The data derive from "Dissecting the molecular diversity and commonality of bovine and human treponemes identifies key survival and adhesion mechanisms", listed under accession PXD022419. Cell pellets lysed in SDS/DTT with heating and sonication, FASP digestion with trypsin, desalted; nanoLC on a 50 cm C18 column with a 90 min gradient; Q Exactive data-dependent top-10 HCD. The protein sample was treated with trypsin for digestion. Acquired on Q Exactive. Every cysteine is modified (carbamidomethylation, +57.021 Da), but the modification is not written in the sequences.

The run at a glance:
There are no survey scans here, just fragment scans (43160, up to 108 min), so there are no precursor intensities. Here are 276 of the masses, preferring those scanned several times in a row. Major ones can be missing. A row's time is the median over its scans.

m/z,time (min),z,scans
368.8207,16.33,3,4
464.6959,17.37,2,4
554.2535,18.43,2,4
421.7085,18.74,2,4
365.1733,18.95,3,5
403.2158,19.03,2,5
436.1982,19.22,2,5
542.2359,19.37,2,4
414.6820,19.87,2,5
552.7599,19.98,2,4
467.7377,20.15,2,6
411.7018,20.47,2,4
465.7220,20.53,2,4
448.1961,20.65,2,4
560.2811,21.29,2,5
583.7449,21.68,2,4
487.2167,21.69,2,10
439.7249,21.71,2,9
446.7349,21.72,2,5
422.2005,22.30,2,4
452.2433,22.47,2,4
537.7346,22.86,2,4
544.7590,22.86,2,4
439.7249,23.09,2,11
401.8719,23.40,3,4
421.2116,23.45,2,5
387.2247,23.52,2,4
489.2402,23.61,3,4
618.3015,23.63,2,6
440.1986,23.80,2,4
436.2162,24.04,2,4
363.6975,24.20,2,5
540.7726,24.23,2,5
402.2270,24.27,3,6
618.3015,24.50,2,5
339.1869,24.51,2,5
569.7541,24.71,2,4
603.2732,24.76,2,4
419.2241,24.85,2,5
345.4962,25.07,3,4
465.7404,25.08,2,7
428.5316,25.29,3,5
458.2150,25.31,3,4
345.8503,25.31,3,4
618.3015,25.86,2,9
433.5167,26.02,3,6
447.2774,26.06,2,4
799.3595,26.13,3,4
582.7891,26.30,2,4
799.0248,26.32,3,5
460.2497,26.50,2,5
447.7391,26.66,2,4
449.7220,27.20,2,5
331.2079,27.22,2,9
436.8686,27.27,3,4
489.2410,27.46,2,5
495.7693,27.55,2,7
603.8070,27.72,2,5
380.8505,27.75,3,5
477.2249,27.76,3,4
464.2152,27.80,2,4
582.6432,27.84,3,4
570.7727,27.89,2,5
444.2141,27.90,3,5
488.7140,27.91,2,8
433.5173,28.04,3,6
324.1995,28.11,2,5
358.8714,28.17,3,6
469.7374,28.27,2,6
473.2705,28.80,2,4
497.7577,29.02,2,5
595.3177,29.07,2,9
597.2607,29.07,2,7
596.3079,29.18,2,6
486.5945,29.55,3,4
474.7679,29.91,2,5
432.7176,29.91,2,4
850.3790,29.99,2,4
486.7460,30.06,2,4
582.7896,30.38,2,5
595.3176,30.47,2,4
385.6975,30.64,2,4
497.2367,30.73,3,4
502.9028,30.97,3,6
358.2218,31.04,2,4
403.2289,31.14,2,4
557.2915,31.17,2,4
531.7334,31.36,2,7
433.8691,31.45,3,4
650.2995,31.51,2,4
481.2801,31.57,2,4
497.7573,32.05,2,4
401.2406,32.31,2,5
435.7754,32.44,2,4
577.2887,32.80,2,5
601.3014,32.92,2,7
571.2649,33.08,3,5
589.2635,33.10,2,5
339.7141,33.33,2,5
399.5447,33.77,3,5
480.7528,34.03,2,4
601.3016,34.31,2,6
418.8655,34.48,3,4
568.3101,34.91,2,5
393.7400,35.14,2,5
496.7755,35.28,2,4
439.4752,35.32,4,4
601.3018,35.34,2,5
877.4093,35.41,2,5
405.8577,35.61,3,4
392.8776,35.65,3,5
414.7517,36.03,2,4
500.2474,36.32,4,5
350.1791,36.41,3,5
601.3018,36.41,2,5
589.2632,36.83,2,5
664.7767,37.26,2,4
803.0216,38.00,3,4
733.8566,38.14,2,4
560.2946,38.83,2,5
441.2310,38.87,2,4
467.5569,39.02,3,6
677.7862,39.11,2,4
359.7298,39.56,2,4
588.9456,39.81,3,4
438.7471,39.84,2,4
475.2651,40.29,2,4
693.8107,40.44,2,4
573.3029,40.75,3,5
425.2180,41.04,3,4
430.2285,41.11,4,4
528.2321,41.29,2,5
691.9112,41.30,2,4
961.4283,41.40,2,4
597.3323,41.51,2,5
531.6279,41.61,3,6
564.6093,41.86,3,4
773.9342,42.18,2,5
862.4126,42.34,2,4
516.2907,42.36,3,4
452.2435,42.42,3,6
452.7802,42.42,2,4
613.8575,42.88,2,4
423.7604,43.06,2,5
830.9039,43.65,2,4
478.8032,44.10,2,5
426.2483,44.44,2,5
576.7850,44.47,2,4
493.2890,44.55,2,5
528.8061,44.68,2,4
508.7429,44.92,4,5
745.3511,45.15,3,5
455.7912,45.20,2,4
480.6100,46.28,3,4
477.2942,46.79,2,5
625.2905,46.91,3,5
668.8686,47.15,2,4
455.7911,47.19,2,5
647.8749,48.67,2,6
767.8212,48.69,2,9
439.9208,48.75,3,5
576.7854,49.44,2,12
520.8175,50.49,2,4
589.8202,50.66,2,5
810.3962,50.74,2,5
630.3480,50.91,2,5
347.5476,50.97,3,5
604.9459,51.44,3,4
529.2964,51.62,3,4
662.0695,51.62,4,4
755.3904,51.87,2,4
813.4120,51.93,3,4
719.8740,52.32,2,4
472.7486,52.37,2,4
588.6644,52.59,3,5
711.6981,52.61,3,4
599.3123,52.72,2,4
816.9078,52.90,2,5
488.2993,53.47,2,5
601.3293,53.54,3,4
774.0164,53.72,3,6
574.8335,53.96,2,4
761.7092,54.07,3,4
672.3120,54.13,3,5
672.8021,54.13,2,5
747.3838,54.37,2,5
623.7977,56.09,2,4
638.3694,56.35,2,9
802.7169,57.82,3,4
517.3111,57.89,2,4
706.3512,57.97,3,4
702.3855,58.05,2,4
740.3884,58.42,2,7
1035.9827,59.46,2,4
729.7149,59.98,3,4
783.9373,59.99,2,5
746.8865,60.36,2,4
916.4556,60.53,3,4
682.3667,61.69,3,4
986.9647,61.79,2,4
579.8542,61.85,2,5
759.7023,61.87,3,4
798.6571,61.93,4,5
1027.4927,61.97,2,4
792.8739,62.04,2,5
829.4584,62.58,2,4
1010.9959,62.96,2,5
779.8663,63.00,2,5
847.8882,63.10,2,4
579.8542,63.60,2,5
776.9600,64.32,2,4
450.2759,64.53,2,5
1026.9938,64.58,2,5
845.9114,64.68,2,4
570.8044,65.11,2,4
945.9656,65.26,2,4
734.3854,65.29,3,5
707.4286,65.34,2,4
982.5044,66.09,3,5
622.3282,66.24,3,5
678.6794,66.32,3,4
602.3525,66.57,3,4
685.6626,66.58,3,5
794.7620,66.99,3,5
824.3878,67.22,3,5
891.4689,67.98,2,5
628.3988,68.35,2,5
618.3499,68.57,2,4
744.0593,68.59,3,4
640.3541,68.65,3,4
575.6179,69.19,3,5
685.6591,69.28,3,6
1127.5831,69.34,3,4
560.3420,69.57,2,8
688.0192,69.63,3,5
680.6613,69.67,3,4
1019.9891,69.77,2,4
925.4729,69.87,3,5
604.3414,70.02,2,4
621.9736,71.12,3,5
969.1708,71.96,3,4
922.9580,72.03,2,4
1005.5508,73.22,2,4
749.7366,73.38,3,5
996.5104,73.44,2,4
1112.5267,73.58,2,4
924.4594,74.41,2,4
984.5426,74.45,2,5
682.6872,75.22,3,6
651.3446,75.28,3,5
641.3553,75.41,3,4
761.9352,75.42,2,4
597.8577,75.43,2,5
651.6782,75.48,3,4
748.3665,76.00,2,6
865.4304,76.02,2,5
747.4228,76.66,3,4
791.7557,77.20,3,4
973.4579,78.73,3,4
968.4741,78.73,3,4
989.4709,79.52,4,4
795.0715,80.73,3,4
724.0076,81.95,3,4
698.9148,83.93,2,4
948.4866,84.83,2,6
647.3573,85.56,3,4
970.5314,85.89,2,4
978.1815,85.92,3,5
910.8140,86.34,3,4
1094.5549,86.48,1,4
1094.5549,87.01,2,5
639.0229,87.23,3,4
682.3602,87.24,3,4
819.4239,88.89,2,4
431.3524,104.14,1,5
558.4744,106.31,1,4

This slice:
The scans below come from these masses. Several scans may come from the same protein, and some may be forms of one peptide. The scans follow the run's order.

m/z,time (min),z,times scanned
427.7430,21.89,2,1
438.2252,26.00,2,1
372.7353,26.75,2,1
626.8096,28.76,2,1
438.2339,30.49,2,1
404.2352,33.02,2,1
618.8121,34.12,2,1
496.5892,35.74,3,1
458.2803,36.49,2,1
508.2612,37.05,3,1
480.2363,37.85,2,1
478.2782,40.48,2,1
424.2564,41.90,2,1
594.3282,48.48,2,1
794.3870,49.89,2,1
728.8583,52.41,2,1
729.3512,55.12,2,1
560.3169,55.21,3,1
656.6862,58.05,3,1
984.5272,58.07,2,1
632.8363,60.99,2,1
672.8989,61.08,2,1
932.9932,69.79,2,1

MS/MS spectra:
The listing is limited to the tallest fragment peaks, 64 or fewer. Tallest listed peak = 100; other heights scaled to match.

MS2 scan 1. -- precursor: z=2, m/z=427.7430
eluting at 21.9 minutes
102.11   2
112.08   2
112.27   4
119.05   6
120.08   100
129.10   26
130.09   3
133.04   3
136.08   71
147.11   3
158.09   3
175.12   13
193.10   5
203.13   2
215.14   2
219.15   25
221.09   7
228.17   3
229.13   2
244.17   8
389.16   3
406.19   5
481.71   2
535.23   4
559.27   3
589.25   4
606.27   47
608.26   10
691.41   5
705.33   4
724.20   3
Putative peptide: YGYVKPK
Confidence: more likely than not, 70%
Other candidates: nothing close
Source protein: Ion-translocating oxidoreductase complex subunit D (nqrB, S5ZM51, Treponema pedis), if the peptide is right
Interpreted peaks:
102.11   2 (unknown)
112.08   2 (unknown)
112.27   4 (unknown)
119.05   6 (unknown)
120.08   100 (unknown)
129.10   26 (y1-H2O)
130.09   3 (y1-NH3)
133.04   3 (unknown)
136.08   71 (immonium Y)
147.11   3 (y1)
158.09   3 (unknown)
175.12   13 (unknown)
193.10   5 (a2)
203.13   2 (unknown)
215.14   2 (unknown)
219.15   25 (unknown)
221.09   7 (b2)
228.17   3 (unknown)
229.13   2 (unknown)
244.17   8 (y2)
389.16   3 (unknown)
406.19   5 (unknown)
481.71   2 (unknown)
535.23   4 (unknown)
559.27   3 (unknown)
589.25   4 (unknown)
606.27   47 (unknown)
608.26   10 (unknown)
691.41   5 (y6)
705.33   4 (unknown)
724.20   3 (unknown)
Probable co-eluting peptide: FVAECAR, charge 2, m/z 426.71; its peaks: y1 175.12, y3 406.19, y4 535.23, y5 606.27, y6 705.33

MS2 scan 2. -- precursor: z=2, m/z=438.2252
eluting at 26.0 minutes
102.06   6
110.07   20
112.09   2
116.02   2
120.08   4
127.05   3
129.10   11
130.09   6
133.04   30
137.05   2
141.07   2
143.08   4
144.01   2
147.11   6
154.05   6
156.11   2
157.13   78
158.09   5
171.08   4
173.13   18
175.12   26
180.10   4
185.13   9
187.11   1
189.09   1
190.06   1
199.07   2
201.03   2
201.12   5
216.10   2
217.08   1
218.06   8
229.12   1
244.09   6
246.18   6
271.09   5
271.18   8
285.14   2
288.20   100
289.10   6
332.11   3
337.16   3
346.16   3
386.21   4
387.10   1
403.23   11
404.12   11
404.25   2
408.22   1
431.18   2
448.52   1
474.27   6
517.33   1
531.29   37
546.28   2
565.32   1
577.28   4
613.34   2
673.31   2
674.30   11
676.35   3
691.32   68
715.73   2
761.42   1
Putative peptide: AICGADLR
Confidence: almost certain, 99%
Other candidates: nothing close
Source protein: Ion-translocating oxidoreductase complex subunit D (nqrB, S5ZM51, Treponema pedis)
Interpreted peaks:
102.06   6 (unknown)
110.07   20 (unknown)
112.09   2 (immonium R-NH3)
116.02   2 (unknown)
120.08   4 (unknown)
127.05   3 (unknown)
129.10   11 (unknown)
130.09   6 (unknown)
133.04   30 (immonium C(cam))
137.05   2 (unknown)
141.07   2 (unknown)
143.08   4 (unknown)
144.01   2 (unknown)
147.11   6 (unknown)
154.05   6 (unknown)
156.11   2 (unknown)
157.13   78 (a2)
158.09   5 (y1-NH3)
171.08   4 (unknown)
173.13   18 (unknown)
175.12   26 (y1)
180.10   4 (unknown)
185.13   9 (b2)
187.11   1 (unknown)
189.09   1 (unknown)
190.06   1 (int. CG-CO)
199.07   2 (unknown)
201.03   2 (unknown)
201.12   5 (int. DL-CO)
216.10   2 (unknown)
217.08   1 (unknown)
218.06   8 (int. CG)
229.12   1 (int. DL)
244.09   6 (int. GAD)
246.18   6 (unknown)
271.09   5 (unknown)
271.18   8 (y2-NH3)
285.14   2 (unknown)
288.20   100 (y2)
289.10   6 (int. CGA)
332.11   3 (unknown)
337.16   3 (y6-H2O^2+)
346.16   3 (y6^2+)
386.21   4 (y3-NH3)
387.10   1 (unknown)
403.23   11 (y3)
404.12   11 (int. CGAD)
404.25   2 (unknown)
408.22   1 (unknown)
431.18   2 (unknown)
448.52   1 (unknown)
474.27   6 (y4)
517.33   1 (unknown)
531.29   37 (y5)
546.28   2 (unknown)
565.32   1 (unknown)
577.28   4 (unknown)
613.34   2 (unknown)
673.31   2 (y6-H2O)
674.30   11 (y6-NH3)
676.35   3 (unknown)
691.32   68 (y6)
715.73   2 (unknown)
761.42   1 (unknown)

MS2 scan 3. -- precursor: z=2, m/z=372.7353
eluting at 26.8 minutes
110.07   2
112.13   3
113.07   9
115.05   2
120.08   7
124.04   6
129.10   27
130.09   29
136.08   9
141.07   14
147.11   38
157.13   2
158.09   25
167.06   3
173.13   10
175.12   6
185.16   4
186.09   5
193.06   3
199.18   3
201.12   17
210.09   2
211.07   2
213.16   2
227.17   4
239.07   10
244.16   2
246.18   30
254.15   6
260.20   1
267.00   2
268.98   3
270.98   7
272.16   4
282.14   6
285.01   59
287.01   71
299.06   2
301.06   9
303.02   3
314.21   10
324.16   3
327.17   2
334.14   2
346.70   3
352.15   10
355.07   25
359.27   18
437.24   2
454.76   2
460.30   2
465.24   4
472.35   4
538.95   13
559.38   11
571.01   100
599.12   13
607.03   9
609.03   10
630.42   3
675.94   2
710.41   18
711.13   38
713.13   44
Putative peptide: NASLLVK
Confidence: almost certain, 99%
Other candidates: nothing close
Source protein: Large ribosomal subunit protein uL15 (rplO, S6A256, Treponema pedis)
Interpreted peaks:
110.07   2 (unknown)
112.13   3 (unknown)
113.07   9 (unknown)
115.05   2 (unknown)
120.08   7 (unknown)
124.04   6 (unknown)
129.10   27 (y1-H2O)
130.09   29 (y1-NH3)
136.08   9 (unknown)
141.07   14 (unknown)
147.11   38 (y1)
157.13   2 (unknown)
158.09   25 (a2)
167.06   3 (unknown)
173.13   10 (unknown)
175.12   6 (unknown)
185.16   4 (unknown)
186.09   5 (b2)
193.06   3 (unknown)
199.18   3 (unknown)
201.12   17 (unknown)
210.09   2 (unknown)
211.07   2 (unknown)
213.16   2 (unknown)
227.17   4 (unknown)
239.07   10 (unknown)
244.16   2 (unknown)
246.18   30 (y2)
254.15   6 (int. ASL-H2O)
260.20   1 (unknown)
267.00   2 (unknown)
268.98   3 (unknown)
270.98   7 (unknown)
272.16   4 (int. ASL)
282.14   6 (unknown)
285.01   59 (unknown)
287.01   71 (unknown)
299.06   2 (unknown)
301.06   9 (unknown)
303.02   3 (unknown)
314.21   10 (int. SLL)
324.16   3 (unknown)
327.17   2 (unknown)
334.14   2 (unknown)
346.70   3 (unknown)
352.15   10 (unknown)
355.07   25 (unknown)
359.27   18 (y3)
437.24   2 (unknown)
454.76   2 (unknown)
460.30   2 (unknown)
465.24   4 (unknown)
472.35   4 (y4)
538.95   13 (unknown)
559.38   11 (y5)
571.01   100 (unknown)
599.12   13 (unknown)
607.03   9 (unknown)
609.03   10 (unknown)
630.42   3 (y6)
675.94   2 (unknown)
710.41   18 (unknown)
711.13   38 (unknown)
713.13   44 (unknown)

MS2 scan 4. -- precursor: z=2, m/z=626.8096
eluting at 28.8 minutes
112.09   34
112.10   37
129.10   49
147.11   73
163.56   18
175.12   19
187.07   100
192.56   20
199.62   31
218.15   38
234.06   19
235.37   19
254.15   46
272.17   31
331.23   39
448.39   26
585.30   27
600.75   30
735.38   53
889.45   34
Putative peptide: EGIAM[+15.9949]TSSEIAK
Confidence: highly likely, 90%
Other candidates: nothing close
Source protein: Ion-translocating oxidoreductase complex subunit D (nqrB, S5ZM51, Treponema pedis)
Interpreted peaks:
112.09   34 (unknown)
112.10   37 (unknown)
129.10   49 (y1-H2O)
147.11   73 (y1)
163.56   18 (unknown)
175.12   19 (unknown)
187.07   100 (b2)
192.56   20 (unknown)
199.62   31 (unknown)
218.15   38 (y2)
234.06   19 (unknown)
235.37   19 (unknown)
254.15   46 (unknown)
272.17   31 (unknown)
331.23   39 (y3)
448.39   26 (unknown)
585.30   27 (unknown)
600.75   30 (unknown)
735.38   53 (unknown)
889.45   34 (unknown)

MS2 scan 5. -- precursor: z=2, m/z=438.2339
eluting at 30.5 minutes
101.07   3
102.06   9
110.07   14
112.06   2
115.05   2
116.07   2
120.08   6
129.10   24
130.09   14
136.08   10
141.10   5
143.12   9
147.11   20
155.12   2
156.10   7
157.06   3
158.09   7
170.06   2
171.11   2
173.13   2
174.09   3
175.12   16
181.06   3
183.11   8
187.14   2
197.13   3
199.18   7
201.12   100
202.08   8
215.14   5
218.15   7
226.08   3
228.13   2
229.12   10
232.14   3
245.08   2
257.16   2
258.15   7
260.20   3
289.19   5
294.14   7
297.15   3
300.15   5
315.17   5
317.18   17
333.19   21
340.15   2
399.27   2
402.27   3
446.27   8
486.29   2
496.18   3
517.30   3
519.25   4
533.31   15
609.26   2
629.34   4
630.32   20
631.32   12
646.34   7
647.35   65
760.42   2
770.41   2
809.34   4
Putative peptide: DINSLTGR
Confidence: almost certain, 99%
Other candidates: nothing close
Source protein: a variant or close relative of Flagellar motor switch protein FliG (HMPREF9195_02249, A0AA87TE21, Treponema medium)
Interpreted peaks:
101.07   3 (unknown)
102.06   9 (unknown)
110.07   14 (unknown)
112.06   2 (unknown)
115.05   2 (unknown)
116.07   2 (unknown)
120.08   6 (unknown)
129.10   24 (unknown)
130.09   14 (unknown)
136.08   10 (unknown)
141.10   5 (unknown)
143.12   9 (unknown)
147.11   20 (unknown)
155.12   2 (unknown)
156.10   7 (unknown)
157.06   3 (unknown)
158.09   7 (y1-NH3)
170.06   2 (unknown)
171.11   2 (unknown)
173.13   2 (unknown)
174.09   3 (int. NS-CO)
175.12   16 (y1)
181.06   3 (unknown)
183.11   8 (unknown)
187.14   2 (int. LT-CO)
197.13   3 (int. LT-H2O)
199.18   7 (unknown)
201.12   100 (a2)
202.08   8 (int. NS)
215.14   5 (int. LT)
218.15   7 (unknown)
226.08   3 (unknown)
228.13   2 (unknown)
229.12   10 (b2)
232.14   3 (y2)
245.08   2 (unknown)
257.16   2 (unknown)
258.15   7 (unknown)
260.20   3 (unknown)
289.19   5 (unknown)
294.14   7 (unknown)
297.15   3 (unknown)
300.15   5 (unknown)
315.17   5 (a3)
317.18   17 (unknown)
333.19   21 (y3)
340.15   2 (unknown)
399.27   2 (unknown)
402.27   3 (unknown)
446.27   8 (y4)
486.29   2 (unknown)
496.18   3 (unknown)
517.30   3 (unknown)
519.25   4 (unknown)
533.31   15 (y5)
609.26   2 (unknown)
629.34   4 (y6-H2O)
630.32   20 (y6-NH3)
631.32   12 (unknown)
646.34   7 (unknown)
647.35   65 (y6)
760.42   2 (y7)
770.41   2 (unknown)
809.34   4 (unknown)
Probable co-eluting peptide: GGLEDIAAK, charge 2, m/z 437.24; its peaks: b2 115.05, y1 147.11, y2 218.15, b3 228.13, y3 289.19, y4 402.27, y5 517.30, y6 646.34

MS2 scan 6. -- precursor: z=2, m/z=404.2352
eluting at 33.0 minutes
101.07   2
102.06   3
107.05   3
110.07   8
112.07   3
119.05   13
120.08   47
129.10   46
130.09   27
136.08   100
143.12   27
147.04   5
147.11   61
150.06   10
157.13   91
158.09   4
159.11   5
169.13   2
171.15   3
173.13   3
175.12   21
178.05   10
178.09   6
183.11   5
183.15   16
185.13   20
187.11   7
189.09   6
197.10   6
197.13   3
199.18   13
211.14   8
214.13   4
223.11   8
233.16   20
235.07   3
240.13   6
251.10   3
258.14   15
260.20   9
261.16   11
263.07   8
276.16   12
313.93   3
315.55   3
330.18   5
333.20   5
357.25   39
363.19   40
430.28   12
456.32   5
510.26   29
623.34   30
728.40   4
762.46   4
Putative peptide: AIIFSEK
Confidence: about even, 50%
Other candidates: ALIFSEK, about even, 50%
Source protein: Arginine biosynthesis bifunctional protein ArgJ (argJ, A0A7W8LMG0, Treponema ruminis)
Interpreted peaks (top candidate):
101.07   2 (unknown)
102.06   3 (immonium E)
107.05   3 (unknown)
110.07   8 (unknown)
112.07   3 (unknown)
119.05   13 (unknown)
120.08   47 (immonium F)
129.10   46 (y1-H2O)
130.09   27 (y1-NH3)
136.08   100 (unknown)
143.12   27 (unknown)
147.04   5 (unknown)
147.11   61 (y1)
150.06   10 (unknown)
157.13   91 (a2)
158.09   4 (unknown)
159.11   5 (unknown)
169.13   2 (unknown)
171.15   3 (unknown)
173.13   3 (unknown)
175.12   21 (unknown)
178.05   10 (unknown)
178.09   6 (unknown)
183.11   5 (unknown)
183.15   16 (unknown)
185.13   20 (b2)
187.11   7 (unknown)
189.09   6 (unknown)
197.10   6 (unknown)
197.13   3 (unknown)
199.18   13 (unknown)
211.14   8 (unknown)
214.13   4 (unknown)
223.11   8 (unknown)
233.16   20 (int. IF-CO)
235.07   3 (unknown)
240.13   6 (unknown)
251.10   3 (unknown)
258.14   15 (y2-H2O)
260.20   9 (unknown)
261.16   11 (int. IF)
263.07   8 (unknown)
276.16   12 (y2)
313.93   3 (unknown)
315.55   3 (unknown)
330.18   5 (unknown)
333.20   5 (unknown)
357.25   39 (unknown)
363.19   40 (y3)
430.28   12 (unknown)
456.32   5 (unknown)
510.26   29 (y4)
623.34   30 (y5)
728.40   4 (unknown)
762.46   4 (unknown)

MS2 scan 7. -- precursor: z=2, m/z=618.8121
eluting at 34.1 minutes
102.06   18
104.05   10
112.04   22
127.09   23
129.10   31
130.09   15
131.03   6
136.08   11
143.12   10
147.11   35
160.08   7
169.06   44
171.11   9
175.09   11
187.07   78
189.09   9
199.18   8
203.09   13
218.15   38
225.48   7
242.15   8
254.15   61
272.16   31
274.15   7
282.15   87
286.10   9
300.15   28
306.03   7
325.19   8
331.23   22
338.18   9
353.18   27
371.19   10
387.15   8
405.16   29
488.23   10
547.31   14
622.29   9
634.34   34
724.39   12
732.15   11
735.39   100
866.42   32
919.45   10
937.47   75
Against scan 4, this peptide measures about 16.00 Da lighter. The peaks in common include scan 4's b2, y1, y2 and y3.
Putative peptide: EGIAMTSSEIAK
Confidence: almost certain, 99%
Other candidates: nothing close
Source protein: Ion-translocating oxidoreductase complex subunit D (nqrB, S5ZM51, Treponema pedis)
Interpreted peaks:
102.06   18 (a1)
104.05   10 (immonium M)
112.04   22 (unknown)
127.09   23 (unknown)
129.10   31 (y1-H2O)
130.09   15 (y1-NH3)
131.03   6 (unknown)
136.08   11 (unknown)
143.12   10 (int. GI-CO)
147.11   35 (y1)
160.08   7 (unknown)
169.06   44 (b2-H2O)
171.11   9 (int. GI)
175.09   11 (int. AM-CO)
187.07   78 (b2)
189.09   9 (int. TS)
199.18   8 (unknown)
203.09   13 (int. AM)
218.15   38 (y2)
225.48   7 (unknown)
242.15   8 (int. GIA)
254.15   61 (unknown)
272.16   31 (a3)
274.15   7 (unknown)
282.15   87 (b3-H2O)
286.10   9 (unknown)
300.15   28 (b3)
306.03   7 (unknown)
325.19   8 (unknown)
331.23   22 (y3)
338.18   9 (unknown)
353.18   27 (b4-H2O)
371.19   10 (b4)
387.15   8 (unknown)
405.16   29 (int. TSSE)
488.23   10 (unknown)
547.31   14 (y5)
622.29   9 (unknown)
634.34   34 (y6)
724.39   12 (unknown)
732.15   11 (unknown)
735.39   100 (y7)
866.42   32 (y8)
919.45   10 (y9-H2O)
937.47   75 (y9)

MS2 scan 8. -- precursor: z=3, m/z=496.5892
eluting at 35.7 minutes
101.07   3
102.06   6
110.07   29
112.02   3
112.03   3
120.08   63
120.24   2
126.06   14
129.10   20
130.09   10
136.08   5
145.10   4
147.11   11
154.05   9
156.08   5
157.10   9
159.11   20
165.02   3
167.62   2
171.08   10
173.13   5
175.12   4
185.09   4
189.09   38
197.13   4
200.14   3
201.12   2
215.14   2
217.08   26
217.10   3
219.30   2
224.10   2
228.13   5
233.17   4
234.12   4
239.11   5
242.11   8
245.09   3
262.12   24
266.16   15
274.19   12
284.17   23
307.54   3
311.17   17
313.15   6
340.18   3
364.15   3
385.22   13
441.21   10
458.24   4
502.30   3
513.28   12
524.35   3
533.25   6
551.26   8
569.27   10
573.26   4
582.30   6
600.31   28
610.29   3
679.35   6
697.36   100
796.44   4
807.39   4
Putative peptide: SEFNLTVPSGATHK
Confidence: almost certain, 99%
Other candidates: nothing close
Source protein: Large ribosomal subunit protein uL15 (rplO, S6A256, Treponema pedis)
Interpreted peaks:
101.07   3 (unknown)
102.06   6 (immonium E)
110.07   29 (immonium H)
112.02   3 (unknown)
112.03   3 (unknown)
120.08   63 (immonium F)
120.24   2 (unknown)
126.06   14 (unknown)
129.10   20 (y1-H2O)
130.09   10 (y1-NH3)
136.08   5 (unknown)
145.10   4 (unknown)
147.11   11 (y1)
154.05   9 (unknown)
156.08   5 (unknown)
157.10   9 (int. PS-CO)
159.11   20 (unknown)
165.02   3 (unknown)
167.62   2 (unknown)
171.08   10 (unknown)
173.13   5 (int. TV-CO)
175.12   4 (unknown)
185.09   4 (int. PS)
189.09   38 (a2)
197.13   4 (int. VP)
200.14   3 (int. NL-CO)
201.12   2 (int. TV)
215.14   2 (int. LT)
217.08   26 (b2)
217.10   3 (unknown)
219.30   2 (unknown)
224.10   2 (int. PSG-H2O)
228.13   5 (int. NL)
233.17   4 (unknown)
234.12   4 (int. FN-CO)
239.11   5 (int. TH)
242.11   8 (int. PSG)
245.09   3 (unknown)
262.12   24 (int. FN)
266.16   15 (y2-H2O)
274.19   12 (unknown)
284.17   23 (y2)
307.54   3 (unknown)
311.17   17 (unknown)
313.15   6 (int. PSGA)
340.18   3 (y7-H2O^2+)
364.15   3 (b3)
385.22   13 (y3)
441.21   10 (unknown)
458.24   4 (unknown)
502.30   3 (unknown)
513.28   12 (y5)
524.35   3 (unknown)
533.25   6 (unknown)
551.26   8 (int. PSGATH)
569.27   10 (unknown)
573.26   4 (b5-H2O)
582.30   6 (y6-H2O)
600.31   28 (y6)
610.29   3 (unknown)
679.35   6 (y7-H2O)
697.36   100 (y7)
796.44   4 (y8)
807.39   4 (unknown)

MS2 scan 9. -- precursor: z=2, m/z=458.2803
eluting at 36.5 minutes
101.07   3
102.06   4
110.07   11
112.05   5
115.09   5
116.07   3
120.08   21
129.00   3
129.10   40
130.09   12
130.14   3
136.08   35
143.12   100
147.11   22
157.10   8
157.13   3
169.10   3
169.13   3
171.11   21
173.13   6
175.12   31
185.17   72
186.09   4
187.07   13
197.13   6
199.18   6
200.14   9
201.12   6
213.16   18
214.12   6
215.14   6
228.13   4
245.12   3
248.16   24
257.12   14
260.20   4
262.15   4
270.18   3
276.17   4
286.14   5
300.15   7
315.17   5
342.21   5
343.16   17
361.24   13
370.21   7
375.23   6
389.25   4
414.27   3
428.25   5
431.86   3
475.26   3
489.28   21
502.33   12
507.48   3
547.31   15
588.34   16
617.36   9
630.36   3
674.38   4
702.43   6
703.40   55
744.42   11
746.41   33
Putative peptide: VLGVGEITK
Confidence: almost certain, 99%
Other candidates: nothing close
Source protein: Large ribosomal subunit protein uL15 (rplO, S6A256, Treponema pedis)
Interpreted peaks:
101.07   3 (unknown)
102.06   4 (immonium E)
110.07   11 (unknown)
112.05   5 (unknown)
115.09   5 (unknown)
116.07   3 (unknown)
120.08   21 (unknown)
129.00   3 (unknown)
129.10   40 (y1-H2O)
130.09   12 (y1-NH3)
130.14   3 (unknown)
136.08   35 (unknown)
143.12   100 (unknown)
147.11   22 (y1)
157.10   8 (unknown)
157.13   3 (unknown)
169.10   3 (unknown)
169.13   3 (unknown)
171.11   21 (unknown)
173.13   6 (unknown)
175.12   31 (unknown)
185.17   72 (a2)
186.09   4 (unknown)
187.07   13 (unknown)
197.13   6 (unknown)
199.18   6 (unknown)
200.14   9 (unknown)
201.12   6 (unknown)
213.16   18 (b2)
214.12   6 (int. GVG)
215.14   6 (unknown)
228.13   4 (unknown)
245.12   3 (unknown)
248.16   24 (y2)
257.12   14 (unknown)
260.20   4 (unknown)
262.15   4 (unknown)
270.18   3 (b3)
276.17   4 (unknown)
286.14   5 (int. VGE)
300.15   7 (unknown)
315.17   5 (unknown)
342.21   5 (unknown)
343.16   17 (int. GVGE)
361.24   13 (y3)
370.21   7 (unknown)
375.23   6 (unknown)
389.25   4 (unknown)
414.27   3 (unknown)
428.25   5 (unknown)
431.86   3 (unknown)
475.26   3 (unknown)
489.28   21 (unknown)
502.33   12 (unknown)
507.48   3 (unknown)
547.31   15 (y5)
588.34   16 (unknown)
617.36   9 (unknown)
630.36   3 (unknown)
674.38   4 (unknown)
702.43   6 (unknown)
703.40   55 (y7)
744.42   11 (unknown)
746.41   33 (unknown)
Probable co-eluting peptide: AVEDILTR, charge 2, m/z 458.76; its peaks: b2 171.11, y1 175.12, b3 300.15, y3 389.25, y4 502.33, y5 617.36, y6 746.41

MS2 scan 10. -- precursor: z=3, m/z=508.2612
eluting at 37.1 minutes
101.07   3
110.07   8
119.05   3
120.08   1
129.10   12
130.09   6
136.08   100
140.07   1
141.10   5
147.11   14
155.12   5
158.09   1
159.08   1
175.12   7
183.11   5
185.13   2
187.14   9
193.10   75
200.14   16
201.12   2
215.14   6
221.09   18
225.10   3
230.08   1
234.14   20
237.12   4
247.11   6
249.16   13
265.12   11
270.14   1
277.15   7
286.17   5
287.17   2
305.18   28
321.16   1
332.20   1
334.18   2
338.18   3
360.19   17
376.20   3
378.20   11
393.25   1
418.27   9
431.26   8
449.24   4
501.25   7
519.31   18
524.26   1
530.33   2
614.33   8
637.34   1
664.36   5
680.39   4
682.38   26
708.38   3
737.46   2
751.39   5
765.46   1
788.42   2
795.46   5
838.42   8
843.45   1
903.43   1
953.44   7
Putative peptide: NIQTIDSHIYYR
Confidence: almost certain, 99%
Other candidates: nothing close
Source protein: Uncharacterized protein (TPE_2210, S6A8Z4, Treponema pedis)
Interpreted peaks:
101.07   3 (immonium Q)
110.07   8 (immonium H)
119.05   3 (unknown)
120.08   1 (unknown)
129.10   12 (unknown)
130.09   6 (unknown)
136.08   100 (immonium Y)
140.07   1 (unknown)
141.10   5 (unknown)
147.11   14 (unknown)
155.12   5 (unknown)
158.09   1 (y1-NH3)
159.08   1 (unknown)
175.12   7 (y1)
183.11   5 (unknown)
185.13   2 (unknown)
187.14   9 (unknown)
193.10   75 (unknown)
200.14   16 (a2)
201.12   2 (unknown)
215.14   6 (unknown)
221.09   18 (unknown)
225.10   3 (unknown)
230.08   1 (unknown)
234.14   20 (unknown)
237.12   4 (unknown)
247.11   6 (unknown)
249.16   13 (unknown)
265.12   11 (unknown)
270.14   1 (unknown)
277.15   7 (unknown)
286.17   5 (unknown)
287.17   2 (unknown)
305.18   28 (unknown)
321.16   1 (y2-NH3)
332.20   1 (unknown)
334.18   2 (unknown)
338.18   3 (y2)
360.19   17 (unknown)
376.20   3 (y5^2+)
378.20   11 (unknown)
393.25   1 (unknown)
418.27   9 (unknown)
431.26   8 (unknown)
449.24   4 (unknown)
501.25   7 (y3)
519.31   18 (unknown)
524.26   1 (unknown)
530.33   2 (unknown)
614.33   8 (y4)
637.34   1 (unknown)
664.36   5 (unknown)
680.39   4 (unknown)
682.38   26 (unknown)
708.38   3 (unknown)
737.46   2 (unknown)
751.39   5 (y5)
765.46   1 (unknown)
788.42   2 (unknown)
795.46   5 (unknown)
838.42   8 (y6)
843.45   1 (unknown)
903.43   1 (unknown)
953.44   7 (y7)

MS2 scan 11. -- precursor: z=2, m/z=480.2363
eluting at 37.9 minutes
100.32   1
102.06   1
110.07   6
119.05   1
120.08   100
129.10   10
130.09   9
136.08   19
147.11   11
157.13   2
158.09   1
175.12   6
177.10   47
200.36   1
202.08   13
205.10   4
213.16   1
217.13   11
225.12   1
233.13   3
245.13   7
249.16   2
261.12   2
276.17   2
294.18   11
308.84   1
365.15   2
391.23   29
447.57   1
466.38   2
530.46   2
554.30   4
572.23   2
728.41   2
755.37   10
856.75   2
Putative peptide: GFSNYPFK
Confidence: almost certain, 99%
Other candidates: nothing close
Source protein: Large ribosomal subunit protein uL15 (rplO, S6A256, Treponema pedis)
Interpreted peaks:
100.32   1 (unknown)
102.06   1 (unknown)
110.07   6 (unknown)
119.05   1 (unknown)
120.08   100 (immonium F)
129.10   10 (y1-H2O)
130.09   9 (y1-NH3)
136.08   19 (immonium Y)
147.11   11 (y1)
157.13   2 (unknown)
158.09   1 (unknown)
175.12   6 (unknown)
177.10   47 (a2)
200.36   1 (unknown)
202.08   13 (int. SN)
205.10   4 (b2)
213.16   1 (unknown)
217.13   11 (int. PF-CO)
225.12   1 (unknown)
233.13   3 (int. YP-CO)
245.13   7 (int. PF)
249.16   2 (unknown)
261.12   2 (int. YP)
276.17   2 (y2-H2O)
294.18   11 (y2)
308.84   1 (unknown)
365.15   2 (int. SNY)
391.23   29 (y3)
447.57   1 (unknown)
466.38   2 (unknown)
530.46   2 (unknown)
554.30   4 (y4)
572.23   2 (unknown)
728.41   2 (unknown)
755.37   10 (y6)
856.75   2 (unknown)

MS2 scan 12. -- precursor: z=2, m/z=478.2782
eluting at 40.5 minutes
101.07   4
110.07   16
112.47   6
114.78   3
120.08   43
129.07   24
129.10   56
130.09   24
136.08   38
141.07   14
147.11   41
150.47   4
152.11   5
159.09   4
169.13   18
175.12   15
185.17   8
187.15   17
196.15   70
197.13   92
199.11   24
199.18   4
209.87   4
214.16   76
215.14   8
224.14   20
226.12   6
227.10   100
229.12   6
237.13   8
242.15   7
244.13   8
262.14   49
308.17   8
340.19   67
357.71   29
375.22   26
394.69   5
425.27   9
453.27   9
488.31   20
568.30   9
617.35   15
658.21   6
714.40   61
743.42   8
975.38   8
Putative peptide: QLPEILDK
Confidence: almost certain, 99%
Other candidates: nothing close
Source protein: Diguanylate cyclase (TPE_2716, S6A295, Treponema pedis)
Interpreted peaks:
101.07   4 (a1)
110.07   16 (unknown)
112.47   6 (unknown)
114.78   3 (unknown)
120.08   43 (unknown)
129.07   24 (unknown)
129.10   56 (y1-H2O)
130.09   24 (y1-NH3)
136.08   38 (unknown)
141.07   14 (unknown)
147.11   41 (y1)
150.47   4 (unknown)
152.11   5 (unknown)
159.09   4 (unknown)
169.13   18 (unknown)
175.12   15 (unknown)
185.17   8 (unknown)
187.15   17 (unknown)
196.15   70 (unknown)
197.13   92 (unknown)
199.11   24 (unknown)
199.18   4 (unknown)
209.87   4 (unknown)
214.16   76 (a2)
215.14   8 (unknown)
224.14   20 (b2-H2O)
226.12   6 (unknown)
227.10   100 (unknown)
229.12   6 (unknown)
237.13   8 (unknown)
242.15   7 (b2)
244.13   8 (y2-H2O)
262.14   49 (y2)
308.17   8 (unknown)
340.19   67 (int. LPE)
357.71   29 (y6^2+)
375.22   26 (y3)
394.69   5 (unknown)
425.27   9 (unknown)
453.27   9 (int. LPEI)
488.31   20 (y4)
568.30   9 (int. PEILD)
617.35   15 (y5)
658.21   6 (unknown)
714.40   61 (y6)
743.42   8 (unknown)
975.38   8 (unknown)

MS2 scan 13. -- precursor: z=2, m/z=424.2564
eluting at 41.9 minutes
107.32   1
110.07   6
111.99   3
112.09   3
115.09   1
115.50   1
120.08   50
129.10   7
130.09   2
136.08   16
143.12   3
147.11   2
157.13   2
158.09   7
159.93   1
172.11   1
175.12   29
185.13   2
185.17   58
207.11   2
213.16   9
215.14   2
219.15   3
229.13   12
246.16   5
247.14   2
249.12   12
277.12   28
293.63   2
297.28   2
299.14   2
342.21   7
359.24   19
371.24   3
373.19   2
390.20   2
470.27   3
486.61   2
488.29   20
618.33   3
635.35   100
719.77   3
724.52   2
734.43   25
Putative peptide: LVFEIAR
Confidence: more likely than not, 65%
Other candidates: IVFEIAR, less likely, 30%
Source protein: Flagellar motor switch protein FliG (HMPREF9195_02249, A0AA87TE21, Treponema medium)
Interpreted peaks (top candidate):
107.32   1 (unknown)
110.07   6 (unknown)
111.99   3 (unknown)
112.09   3 (immonium R-NH3)
115.09   1 (unknown)
115.50   1 (unknown)
120.08   50 (immonium F)
129.10   7 (unknown)
130.09   2 (unknown)
136.08   16 (unknown)
143.12   3 (unknown)
147.11   2 (unknown)
157.13   2 (int. IA-CO)
158.09   7 (y1-NH3)
159.93   1 (unknown)
172.11   1 (unknown)
175.12   29 (y1)
185.13   2 (int. IA)
185.17   58 (a2)
207.11   2 (unknown)
213.16   9 (b2)
215.14   2 (unknown)
219.15   3 (int. VF-CO)
229.13   12 (y2-NH3)
246.16   5 (y2)
247.14   2 (int. VF)
249.12   12 (int. FE-CO)
277.12   28 (int. FE)
293.63   2 (unknown)
297.28   2 (unknown)
299.14   2 (unknown)
342.21   7 (b3-H2O)
359.24   19 (y3)
371.24   3 (unknown)
373.19   2 (unknown)
390.20   2 (int. FEI)
470.27   3 (y4-H2O)
486.61   2 (unknown)
488.29   20 (y4)
618.33   3 (y5-NH3)
635.35   100 (y5)
719.77   3 (unknown)
724.52   2 (unknown)
734.43   25 (y6)

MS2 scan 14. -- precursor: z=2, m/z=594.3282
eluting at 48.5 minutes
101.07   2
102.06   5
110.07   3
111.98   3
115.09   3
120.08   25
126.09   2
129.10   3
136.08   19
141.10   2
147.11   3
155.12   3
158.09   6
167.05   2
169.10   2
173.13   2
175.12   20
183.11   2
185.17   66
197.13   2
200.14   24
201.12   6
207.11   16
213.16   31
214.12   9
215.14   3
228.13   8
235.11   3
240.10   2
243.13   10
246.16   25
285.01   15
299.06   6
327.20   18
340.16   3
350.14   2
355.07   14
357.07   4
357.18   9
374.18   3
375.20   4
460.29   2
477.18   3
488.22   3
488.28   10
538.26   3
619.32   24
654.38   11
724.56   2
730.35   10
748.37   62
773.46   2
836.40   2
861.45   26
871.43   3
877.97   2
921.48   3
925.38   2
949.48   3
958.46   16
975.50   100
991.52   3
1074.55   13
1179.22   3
Putative peptide: IVNIEMLEAR
Confidence: almost certain, 99%
Other candidates: nothing close
Source protein: Large ribosomal subunit protein uL15 (rplO, S6A256, Treponema pedis)
Interpreted peaks:
101.07   2 (unknown)
102.06   5 (immonium E)
110.07   3 (unknown)
111.98   3 (unknown)
115.09   3 (unknown)
120.08   25 (unknown)
126.09   2 (unknown)
129.10   3 (unknown)
136.08   19 (unknown)
141.10   2 (unknown)
147.11   3 (unknown)
155.12   3 (unknown)
158.09   6 (y1-NH3)
167.05   2 (unknown)
169.10   2 (unknown)
173.13   2 (unknown)
175.12   20 (y1)
183.11   2 (unknown)
185.17   66 (a2)
197.13   2 (unknown)
200.14   24 (int. NI-CO)
201.12   6 (unknown)
207.11   16 (unknown)
213.16   31 (b2)
214.12   9 (int. VN)
215.14   3 (int. IE-CO)
228.13   8 (int. NI)
235.11   3 (unknown)
240.10   2 (unknown)
243.13   10 (int. IE)
246.16   25 (y2)
285.01   15 (unknown)
299.06   6 (unknown)
327.20   18 (b3)
340.16   3 (unknown)
350.14   2 (unknown)
355.07   14 (unknown)
357.07   4 (unknown)
357.18   9 (int. NIE)
374.18   3 (int. IEM)
375.20   4 (y3)
460.29   2 (unknown)
477.18   3 (unknown)
488.22   3 (int. NIEM)
488.28   10 (y4)
538.26   3 (unknown)
619.32   24 (y5)
654.38   11 (unknown)
724.56   2 (unknown)
730.35   10 (y6-H2O)
748.37   62 (y6)
773.46   2 (unknown)
836.40   2 (unknown)
861.45   26 (y7)
871.43   3 (unknown)
877.97   2 (unknown)
921.48   3 (unknown)
925.38   2 (unknown)
949.48   3 (unknown)
958.46   16 (y8-NH3)
975.50   100 (y8)
991.52   3 (unknown)
1074.55   13 (y9)
1179.22   3 (unknown)

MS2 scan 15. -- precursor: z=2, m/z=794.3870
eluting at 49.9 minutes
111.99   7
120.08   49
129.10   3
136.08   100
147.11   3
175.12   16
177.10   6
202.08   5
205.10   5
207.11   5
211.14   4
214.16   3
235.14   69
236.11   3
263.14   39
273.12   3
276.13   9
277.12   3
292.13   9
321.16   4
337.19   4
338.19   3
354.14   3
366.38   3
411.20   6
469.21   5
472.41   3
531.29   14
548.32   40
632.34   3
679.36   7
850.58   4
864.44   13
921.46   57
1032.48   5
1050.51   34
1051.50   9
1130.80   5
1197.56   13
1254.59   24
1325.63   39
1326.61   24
Putative peptide: VYAGFEGGQMPLYR
Confidence: almost certain, 99%
Other candidates: nothing close
Source protein: Large ribosomal subunit protein uL15 (rplO, S6A256, Treponema pedis)
Interpreted peaks:
111.99   7 (unknown)
120.08   49 (immonium F)
129.10   3 (unknown)
136.08   100 (immonium Y)
147.11   3 (unknown)
175.12   16 (y1)
177.10   6 (int. GF-CO)
202.08   5 (unknown)
205.10   5 (int. GF)
207.11   5 (unknown)
211.14   4 (int. PL)
214.16   3 (unknown)
235.14   69 (a2)
236.11   3 (unknown)
263.14   39 (b2)
273.12   3 (unknown)
276.13   9 (int. AGF)
277.12   3 (int. FE)
292.13   9 (int. YAG)
321.16   4 (y2-NH3)
337.19   4 (unknown)
338.19   3 (y2)
354.14   3 (unknown)
366.38   3 (unknown)
411.20   6 (unknown)
469.21   5 (unknown)
472.41   3 (unknown)
531.29   14 (y4-NH3)
548.32   40 (y4)
632.34   3 (unknown)
679.36   7 (y5)
850.58   4 (unknown)
864.44   13 (y7)
921.46   57 (y8)
1032.48   5 (unknown)
1050.51   34 (y9)
1051.50   9 (unknown)
1130.80   5 (unknown)
1197.56   13 (unknown)
1254.59   24 (y11)
1325.63   39 (y12)
1326.61   24 (unknown)

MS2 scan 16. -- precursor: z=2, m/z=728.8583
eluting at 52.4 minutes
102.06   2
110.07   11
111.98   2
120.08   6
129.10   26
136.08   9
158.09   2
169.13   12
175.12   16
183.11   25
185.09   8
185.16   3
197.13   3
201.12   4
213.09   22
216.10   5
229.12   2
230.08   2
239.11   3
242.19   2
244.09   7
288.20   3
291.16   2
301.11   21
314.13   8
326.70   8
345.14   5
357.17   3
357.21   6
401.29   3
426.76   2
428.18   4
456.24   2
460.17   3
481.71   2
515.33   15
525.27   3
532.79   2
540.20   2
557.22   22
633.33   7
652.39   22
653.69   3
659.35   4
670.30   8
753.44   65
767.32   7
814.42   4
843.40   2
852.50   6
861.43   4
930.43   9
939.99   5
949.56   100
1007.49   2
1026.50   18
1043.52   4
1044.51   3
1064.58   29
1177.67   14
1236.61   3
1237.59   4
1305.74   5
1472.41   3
Putative peptide: ANDLLSNGFSFSGK
Confidence: highly likely, 90%
Other candidates: nothing close
Source protein: Uncharacterized protein (TPE_2433, S5ZQG8, Treponema pedis)
Interpreted peaks:
102.06   2 (unknown)
110.07   11 (unknown)
111.98   2 (unknown)
120.08   6 (immonium F)
129.10   26 (y1-H2O)
136.08   9 (unknown)
158.09   2 (a2)
169.13   12 (unknown)
175.12   16 (unknown)
183.11   25 (unknown)
185.09   8 (unknown)
185.16   3 (unknown)
197.13   3 (unknown)
201.12   4 (unknown)
213.09   22 (unknown)
216.10   5 (unknown)
229.12   2 (unknown)
230.08   2 (unknown)
239.11   3 (unknown)
242.19   2 (unknown)
244.09   7 (unknown)
288.20   3 (unknown)
291.16   2 (y3)
301.11   21 (b3)
314.13   8 (unknown)
326.70   8 (unknown)
345.14   5 (unknown)
357.17   3 (unknown)
357.21   6 (unknown)
401.29   3 (unknown)
426.76   2 (unknown)
428.18   4 (unknown)
456.24   2 (unknown)
460.17   3 (unknown)
481.71   2 (unknown)
515.33   15 (unknown)
525.27   3 (y5)
532.79   2 (unknown)
540.20   2 (unknown)
557.22   22 (unknown)
633.33   7 (unknown)
652.39   22 (unknown)
653.69   3 (unknown)
659.35   4 (unknown)
670.30   8 (unknown)
753.44   65 (unknown)
767.32   7 (unknown)
814.42   4 (unknown)
843.40   2 (y8)
852.50   6 (unknown)
861.43   4 (unknown)
930.43   9 (y9)
939.99   5 (unknown)
949.56   100 (unknown)
1007.49   2 (unknown)
1026.50   18 (unknown)
1043.52   4 (y10)
1044.51   3 (unknown)
1064.58   29 (unknown)
1177.67   14 (unknown)
1236.61   3 (unknown)
1237.59   4 (unknown)
1305.74   5 (unknown)
1472.41   3 (unknown)

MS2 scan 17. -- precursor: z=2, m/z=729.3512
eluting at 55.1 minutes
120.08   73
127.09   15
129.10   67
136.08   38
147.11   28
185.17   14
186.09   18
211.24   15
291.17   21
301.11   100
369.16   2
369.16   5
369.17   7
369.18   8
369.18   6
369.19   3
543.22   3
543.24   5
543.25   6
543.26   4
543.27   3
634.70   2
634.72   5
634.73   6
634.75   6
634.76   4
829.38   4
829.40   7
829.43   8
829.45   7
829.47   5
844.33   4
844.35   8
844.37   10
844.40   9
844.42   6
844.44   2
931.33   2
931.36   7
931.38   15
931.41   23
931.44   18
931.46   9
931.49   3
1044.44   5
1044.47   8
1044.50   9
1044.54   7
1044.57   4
Against scan 16, this peptide measures about 0.99 Da heavier. The peaks in common include scan 16's b3 and y3. Moved by the same mass: scan 16's y8 to 844.37, y9 to 931.41, y10 to 1044.50.
Putative peptide: ANDLLSN[+0.9840]GFSFSGK
Confidence: highly likely, 90%
Other candidates: nothing close
Source protein: Uncharacterized protein (TPE_2433, S5ZQG8, Treponema pedis)
Interpreted peaks:
120.08   73 (immonium F)
127.09   15 (unknown)
129.10   67 (y1-H2O)
136.08   38 (unknown)
147.11   28 (y1)
185.17   14 (unknown)
186.09   18 (b2)
211.24   15 (unknown)
291.17   21 (y3)
301.11   100 (b3)
369.16   2 (unknown)
369.16   5 (unknown)
369.17   7 (unknown)
369.18   8 (unknown)
369.18   6 (unknown)
369.19   3 (unknown)
543.22   3 (unknown)
543.24   5 (unknown)
543.25   6 (unknown)
543.26   4 (unknown)
543.27   3 (unknown)
634.70   2 (unknown)
634.72   5 (unknown)
634.73   6 (unknown)
634.75   6 (unknown)
634.76   4 (unknown)
829.38   4 (unknown)
829.40   7 (unknown)
829.43   8 (unknown)
829.45   7 (unknown)
829.47   5 (unknown)
844.33   4 (unknown)
844.35   8 (unknown)
844.37   10 (y8)
844.40   9 (unknown)
844.42   6 (unknown)
844.44   2 (unknown)
931.33   2 (unknown)
931.36   7 (unknown)
931.38   15 (unknown)
931.41   23 (y9)
931.44   18 (unknown)
931.46   9 (unknown)
931.49   3 (unknown)
1044.44   5 (unknown)
1044.47   8 (unknown)
1044.50   9 (y10)
1044.54   7 (unknown)
1044.57   4 (unknown)

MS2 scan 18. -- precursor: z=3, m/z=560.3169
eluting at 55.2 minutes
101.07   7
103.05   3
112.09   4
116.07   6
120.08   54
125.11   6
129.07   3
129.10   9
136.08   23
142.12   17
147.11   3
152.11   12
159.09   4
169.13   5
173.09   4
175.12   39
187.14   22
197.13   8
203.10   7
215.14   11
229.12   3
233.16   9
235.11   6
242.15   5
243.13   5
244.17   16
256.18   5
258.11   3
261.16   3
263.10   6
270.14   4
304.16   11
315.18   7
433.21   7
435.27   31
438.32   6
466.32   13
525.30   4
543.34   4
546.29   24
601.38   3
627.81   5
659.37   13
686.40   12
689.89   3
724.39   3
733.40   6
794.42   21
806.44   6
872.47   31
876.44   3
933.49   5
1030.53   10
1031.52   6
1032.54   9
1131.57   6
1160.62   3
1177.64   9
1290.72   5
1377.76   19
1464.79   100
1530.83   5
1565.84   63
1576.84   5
Putative peptide: LTSSLQVRPFDFIR
Confidence: almost certain, 99%
Other candidates: nothing close
Source protein: Flagellar motor switch protein FliG (HMPREF9195_02249, A0AA87TE21, Treponema medium)
Interpreted peaks:
101.07   7 (immonium Q)
103.05   3 (unknown)
112.09   4 (immonium R-NH3)
116.07   6 (unknown)
120.08   54 (immonium F)
125.11   6 (unknown)
129.07   3 (unknown)
129.10   9 (unknown)
136.08   23 (unknown)
142.12   17 (unknown)
147.11   3 (unknown)
152.11   12 (unknown)
159.09   4 (unknown)
169.13   5 (unknown)
173.09   4 (unknown)
175.12   39 (y1)
187.14   22 (a2)
197.13   8 (b2-H2O)
203.10   7 (unknown)
215.14   11 (b2)
229.12   3 (unknown)
233.16   9 (int. FI-CO)
235.11   6 (int. FD-CO)
242.15   5 (int. LQ)
243.13   5 (unknown)
244.17   16 (unknown)
256.18   5 (unknown)
258.11   3 (unknown)
261.16   3 (int. FI)
263.10   6 (int. FD)
270.14   4 (unknown)
304.16   11 (unknown)
315.18   7 (unknown)
433.21   7 (unknown)
435.27   31 (y3)
438.32   6 (unknown)
466.32   13 (unknown)
525.30   4 (y8^2+)
543.34   4 (unknown)
546.29   24 (unknown)
601.38   3 (unknown)
627.81   5 (unknown)
659.37   13 (unknown)
686.40   12 (unknown)
689.89   3 (unknown)
724.39   3 (y12-NH3^2+)
733.40   6 (unknown)
794.42   21 (y6)
806.44   6 (unknown)
872.47   31 (unknown)
876.44   3 (unknown)
933.49   5 (y7-NH3)
1030.53   10 (unknown)
1031.52   6 (unknown)
1032.54   9 (unknown)
1131.57   6 (unknown)
1160.62   3 (y9-NH3)
1177.64   9 (y9)
1290.72   5 (y10)
1377.76   19 (y11)
1464.79   100 (y12)
1530.83   5 (unknown)
1565.84   63 (y13)
1576.84   5 (unknown)
Probable co-eluting peptide: RVPLYGADFLIEER, charge 3, m/z 559.97; its peaks: b2 256.18, y2 304.16, y3 433.21, b4 466.32, y4 546.29, y5 659.37, b6 686.40, y6 806.44, b8 872.47

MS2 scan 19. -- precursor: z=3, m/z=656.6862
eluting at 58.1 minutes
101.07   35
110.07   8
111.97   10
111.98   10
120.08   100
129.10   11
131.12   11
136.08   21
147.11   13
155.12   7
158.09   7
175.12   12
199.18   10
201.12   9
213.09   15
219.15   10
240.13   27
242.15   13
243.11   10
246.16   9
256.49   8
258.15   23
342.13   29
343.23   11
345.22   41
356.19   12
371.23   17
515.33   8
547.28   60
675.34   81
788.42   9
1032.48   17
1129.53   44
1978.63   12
Putative peptide: ASVILQNLPDEIQSDVAR
Confidence: almost certain, 99%
Other candidates: nothing close
Source protein: Flagellar motor switch protein FliG (HMPREF9195_02249, A0AA87TE21, Treponema medium)
Interpreted peaks:
101.07   35 (immonium Q)
110.07   8 (unknown)
111.97   10 (unknown)
111.98   10 (unknown)
120.08   100 (unknown)
129.10   11 (unknown)
131.12   11 (unknown)
136.08   21 (unknown)
147.11   13 (unknown)
155.12   7 (unknown)
158.09   7 (y1-NH3)
175.12   12 (y1)
199.18   10 (unknown)
201.12   9 (unknown)
213.09   15 (int. PD)
219.15   10 (unknown)
240.13   27 (b3-H2O)
242.15   13 (int. LQ)
243.11   10 (int. QN)
246.16   9 (y2)
256.49   8 (unknown)
258.15   23 (b3)
342.13   29 (int. PDE)
343.23   11 (a4)
345.22   41 (y3)
356.19   12 (int. LQN)
371.23   17 (b4)
515.33   8 (unknown)
547.28   60 (y5)
675.34   81 (y6)
788.42   9 (y7)
1032.48   17 (unknown)
1129.53   44 (unknown)
1978.63   12 (unknown)

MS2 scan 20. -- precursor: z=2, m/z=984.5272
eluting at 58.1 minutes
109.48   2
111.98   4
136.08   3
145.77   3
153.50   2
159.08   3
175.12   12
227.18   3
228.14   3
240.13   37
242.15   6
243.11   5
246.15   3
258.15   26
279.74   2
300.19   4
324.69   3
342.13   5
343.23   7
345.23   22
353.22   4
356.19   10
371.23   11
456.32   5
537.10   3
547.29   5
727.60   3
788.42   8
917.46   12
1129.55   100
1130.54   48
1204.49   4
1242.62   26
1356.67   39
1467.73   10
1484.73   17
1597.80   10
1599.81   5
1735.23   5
Same neutral mass as scan 19, in a different charge state and at about the same time. Recurring here: that scan's b3, b4, y1, y2, y3, y5 and y7.
Putative peptide: ASVILQNLPDEIQSDVAR
Confidence: almost certain, 99%
Other candidates: nothing close
Source protein: Flagellar motor switch protein FliG (HMPREF9195_02249, A0AA87TE21, Treponema medium)
Interpreted peaks:
109.48   2 (unknown)
111.98   4 (unknown)
136.08   3 (unknown)
145.77   3 (unknown)
153.50   2 (unknown)
159.08   3 (b2)
175.12   12 (y1)
227.18   3 (int. IL)
228.14   3 (int. NL)
240.13   37 (b3-H2O)
242.15   6 (int. LQ)
243.11   5 (int. QN)
246.15   3 (y2)
258.15   26 (b3)
279.74   2 (unknown)
300.19   4 (int. SVI)
324.69   3 (unknown)
342.13   5 (int. PDE)
343.23   7 (a4)
345.23   22 (y3)
353.22   4 (b4-H2O)
356.19   10 (int. LQN)
371.23   11 (b4)
456.32   5 (unknown)
537.10   3 (unknown)
547.29   5 (y5)
727.60   3 (unknown)
788.42   8 (y7)
917.46   12 (y8)
1129.55   100 (y10)
1130.54   48 (unknown)
1204.49   4 (unknown)
1242.62   26 (y11)
1356.67   39 (y12)
1467.73   10 (y13-NH3)
1484.73   17 (y13)
1597.80   10 (y14)
1599.81   5 (unknown)
1735.23   5 (unknown)

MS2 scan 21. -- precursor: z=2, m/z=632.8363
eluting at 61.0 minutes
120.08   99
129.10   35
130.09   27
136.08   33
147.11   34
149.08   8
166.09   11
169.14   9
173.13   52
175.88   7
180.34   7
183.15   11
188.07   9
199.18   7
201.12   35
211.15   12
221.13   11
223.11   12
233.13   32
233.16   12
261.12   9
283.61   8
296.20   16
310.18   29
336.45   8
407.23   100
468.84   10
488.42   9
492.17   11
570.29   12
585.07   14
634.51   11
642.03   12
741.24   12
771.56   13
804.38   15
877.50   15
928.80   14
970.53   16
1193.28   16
Putative peptide: LSLFFSYPYK
Confidence: almost certain, 99%
Other candidates: nothing close
Source protein: Diguanylate cyclase (TPE_2716, S6A295, Treponema pedis)
Interpreted peaks:
120.08   99 (immonium F)
129.10   35 (y1-H2O)
130.09   27 (y1-NH3)
136.08   33 (immonium Y)
147.11   34 (y1)
149.08   8 (unknown)
166.09   11 (unknown)
169.14   9 (unknown)
173.13   52 (a2)
175.88   7 (unknown)
180.34   7 (unknown)
183.15   11 (unknown)
188.07   9 (unknown)
199.18   7 (unknown)
201.12   35 (b2)
211.15   12 (unknown)
221.13   11 (unknown)
223.11   12 (unknown)
233.13   32 (int. YP-CO)
233.16   12 (unknown)
261.12   9 (int. YP)
283.61   8 (unknown)
296.20   16 (b3-H2O)
310.18   29 (y2)
336.45   8 (unknown)
407.23   100 (y3)
468.84   10 (unknown)
488.42   9 (unknown)
492.17   11 (unknown)
570.29   12 (y4)
585.07   14 (unknown)
634.51   11 (unknown)
642.03   12 (unknown)
741.24   12 (unknown)
771.56   13 (unknown)
804.38   15 (unknown)
877.50   15 (unknown)
928.80   14 (unknown)
970.53   16 (unknown)
1193.28   16 (unknown)

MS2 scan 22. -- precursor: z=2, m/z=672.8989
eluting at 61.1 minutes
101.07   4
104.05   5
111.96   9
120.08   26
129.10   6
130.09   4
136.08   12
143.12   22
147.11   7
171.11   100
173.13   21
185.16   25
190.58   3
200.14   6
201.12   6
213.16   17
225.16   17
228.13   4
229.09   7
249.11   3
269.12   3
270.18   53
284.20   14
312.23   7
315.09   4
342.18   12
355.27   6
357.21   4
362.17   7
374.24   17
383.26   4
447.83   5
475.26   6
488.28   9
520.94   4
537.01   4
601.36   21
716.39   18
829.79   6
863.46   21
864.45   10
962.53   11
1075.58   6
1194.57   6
Putative peptide: VAVIVFDINNLK
Confidence: almost certain, 99%
Other candidates: nothing close
Source protein: Diguanylate cyclase (TPE_2716, S6A295, Treponema pedis)
Interpreted peaks:
101.07   4 (unknown)
104.05   5 (unknown)
111.96   9 (unknown)
120.08   26 (immonium F)
129.10   6 (y1-H2O)
130.09   4 (y1-NH3)
136.08   12 (unknown)
143.12   22 (a2)
147.11   7 (y1)
171.11   100 (b2)
173.13   21 (unknown)
185.16   25 (int. VI-CO)
190.58   3 (unknown)
200.14   6 (int. IN-CO)
201.12   6 (unknown)
213.16   17 (int. VI)
225.16   17 (unknown)
228.13   4 (int. IN)
229.09   7 (int. NN)
249.11   3 (unknown)
269.12   3 (unknown)
270.18   53 (b3)
284.20   14 (int. AVI)
312.23   7 (int. VIV)
315.09   4 (unknown)
342.18   12 (int. INN)
355.27   6 (unknown)
357.21   4 (y3-NH3)
362.17   7 (int. VFD)
374.24   17 (y3)
383.26   4 (b4)
447.83   5 (unknown)
475.26   6 (int. IVFD)
488.28   9 (y4)
520.94   4 (unknown)
537.01   4 (unknown)
601.36   21 (y5)
716.39   18 (y6)
829.79   6 (unknown)
863.46   21 (y7)
864.45   10 (unknown)
962.53   11 (y8)
1075.58   6 (unknown)
1194.57   6 (unknown)

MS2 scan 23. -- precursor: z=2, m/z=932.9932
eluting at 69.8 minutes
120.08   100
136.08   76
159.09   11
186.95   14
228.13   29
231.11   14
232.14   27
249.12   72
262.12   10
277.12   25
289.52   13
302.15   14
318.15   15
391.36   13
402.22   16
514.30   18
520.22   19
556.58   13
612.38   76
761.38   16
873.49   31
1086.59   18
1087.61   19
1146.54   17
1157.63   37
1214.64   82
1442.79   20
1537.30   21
Putative peptide: EFFGGLGANVFNPALVGR
Confidence: highly likely, 90%
Other candidates: nothing close
Source protein: Ion-translocating oxidoreductase complex subunit D (nqrB, S5ZM51, Treponema pedis)
Interpreted peaks:
120.08   100 (immonium F)
136.08   76 (unknown)
159.09   11 (unknown)
186.95   14 (unknown)
228.13   29 (int. GGL)
231.11   14 (unknown)
232.14   27 (y2)
249.12   72 (a2)
262.12   10 (int. FN)
277.12   25 (b2)
289.52   13 (unknown)
302.15   14 (unknown)
318.15   15 (unknown)
391.36   13 (unknown)
402.22   16 (unknown)
514.30   18 (unknown)
520.22   19 (b5-H2O)
556.58   13 (unknown)
612.38   76 (y6)
761.38   16 (unknown)
873.49   31 (y8)
1086.59   18 (y10)
1087.61   19 (unknown)
1146.54   17 (unknown)
1157.63   37 (y11)
1214.64   82 (unknown)
1442.79   20 (unknown)
1537.30   21 (unknown)

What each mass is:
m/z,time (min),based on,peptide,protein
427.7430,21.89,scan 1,YGYVKPK (uncertain),"nqrB, if the peptide is right"
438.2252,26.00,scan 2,AICGADLR,nqrB
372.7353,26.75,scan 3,NASLLVK,rplO
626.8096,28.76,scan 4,EGIAM[+15.9949]TSSEIAK,nqrB
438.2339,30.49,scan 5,DINSLTGR,a variant or close relative of Flagellar motor switch protein FliG (A0AA87TE21)
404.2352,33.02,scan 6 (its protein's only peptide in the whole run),AIIFSEK (I or L uncertain),argJ (rests on one peptide)
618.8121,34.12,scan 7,EGIAMTSSEIAK,nqrB
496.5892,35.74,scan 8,SEFNLTVPSGATHK,rplO
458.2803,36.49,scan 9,VLGVGEITK,rplO
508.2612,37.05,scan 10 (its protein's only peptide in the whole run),NIQTIDSHIYYR,Uncharacterized protein (S6A8Z4) (rests on one peptide)
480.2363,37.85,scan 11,GFSNYPFK,rplO
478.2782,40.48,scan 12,QLPEILDK,Diguanylate cyclase (S6A295)
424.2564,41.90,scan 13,LVFEIAR (I or L uncertain),Flagellar motor switch protein FliG (A0AA87TE21)
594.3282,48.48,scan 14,IVNIEMLEAR,rplO
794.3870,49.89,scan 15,VYAGFEGGQMPLYR,rplO
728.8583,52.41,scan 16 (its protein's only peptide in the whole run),ANDLLSNGFSFSGK,Uncharacterized protein (S5ZQG8) (rests on one peptide)
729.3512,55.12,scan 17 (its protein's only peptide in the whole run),ANDLLSN[+0.9840]GFSFSGK,Uncharacterized protein (S5ZQG8) (rests on one peptide)
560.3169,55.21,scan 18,LTSSLQVRPFDFIR,Flagellar motor switch protein FliG (A0AA87TE21)
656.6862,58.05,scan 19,ASVILQNLPDEIQSDVAR,Flagellar motor switch protein FliG (A0AA87TE21)
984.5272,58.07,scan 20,ASVILQNLPDEIQSDVAR,Flagellar motor switch protein FliG (A0AA87TE21)
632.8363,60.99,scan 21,LSLFFSYPYK,Diguanylate cyclase (S6A295)
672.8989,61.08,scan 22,VAVIVFDINNLK,Diguanylate cyclase (S6A295)
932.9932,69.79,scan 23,EFFGGLGANVFNPALVGR,nqrB

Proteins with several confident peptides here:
- Scans 2, 4, 7 and 23: 3 peptides of Ion-translocating oxidoreductase complex subunit D (nqrB, S5ZM51, Treponema pedis). These scans cover residues 69-76, 115-132 and 181-192 of its 354 residues. Scan 1 may belong here too.
- Scans 3, 8, 9, 11, 14 and 15: 6 peptides of Large ribosomal subunit protein uL15 (rplO, S6A256, Treponema pedis). These scans cover residues 2-15, 46-59, 65-72, 77-86 and 106-121 of its 150 residues.
- Scans 5, 13, 18, 19 and 20: 4 peptides of Flagellar motor switch protein FliG (HMPREF9195_02249, A0AA87TE21, Treponema medium) or of its close relatives.
- Scans 12, 21 and 22: 3 peptides of Diguanylate cyclase (TPE_2716, S6A295, Treponema pedis). These scans cover residues 67-74, 131-140 and 416-427 of its 544 residues.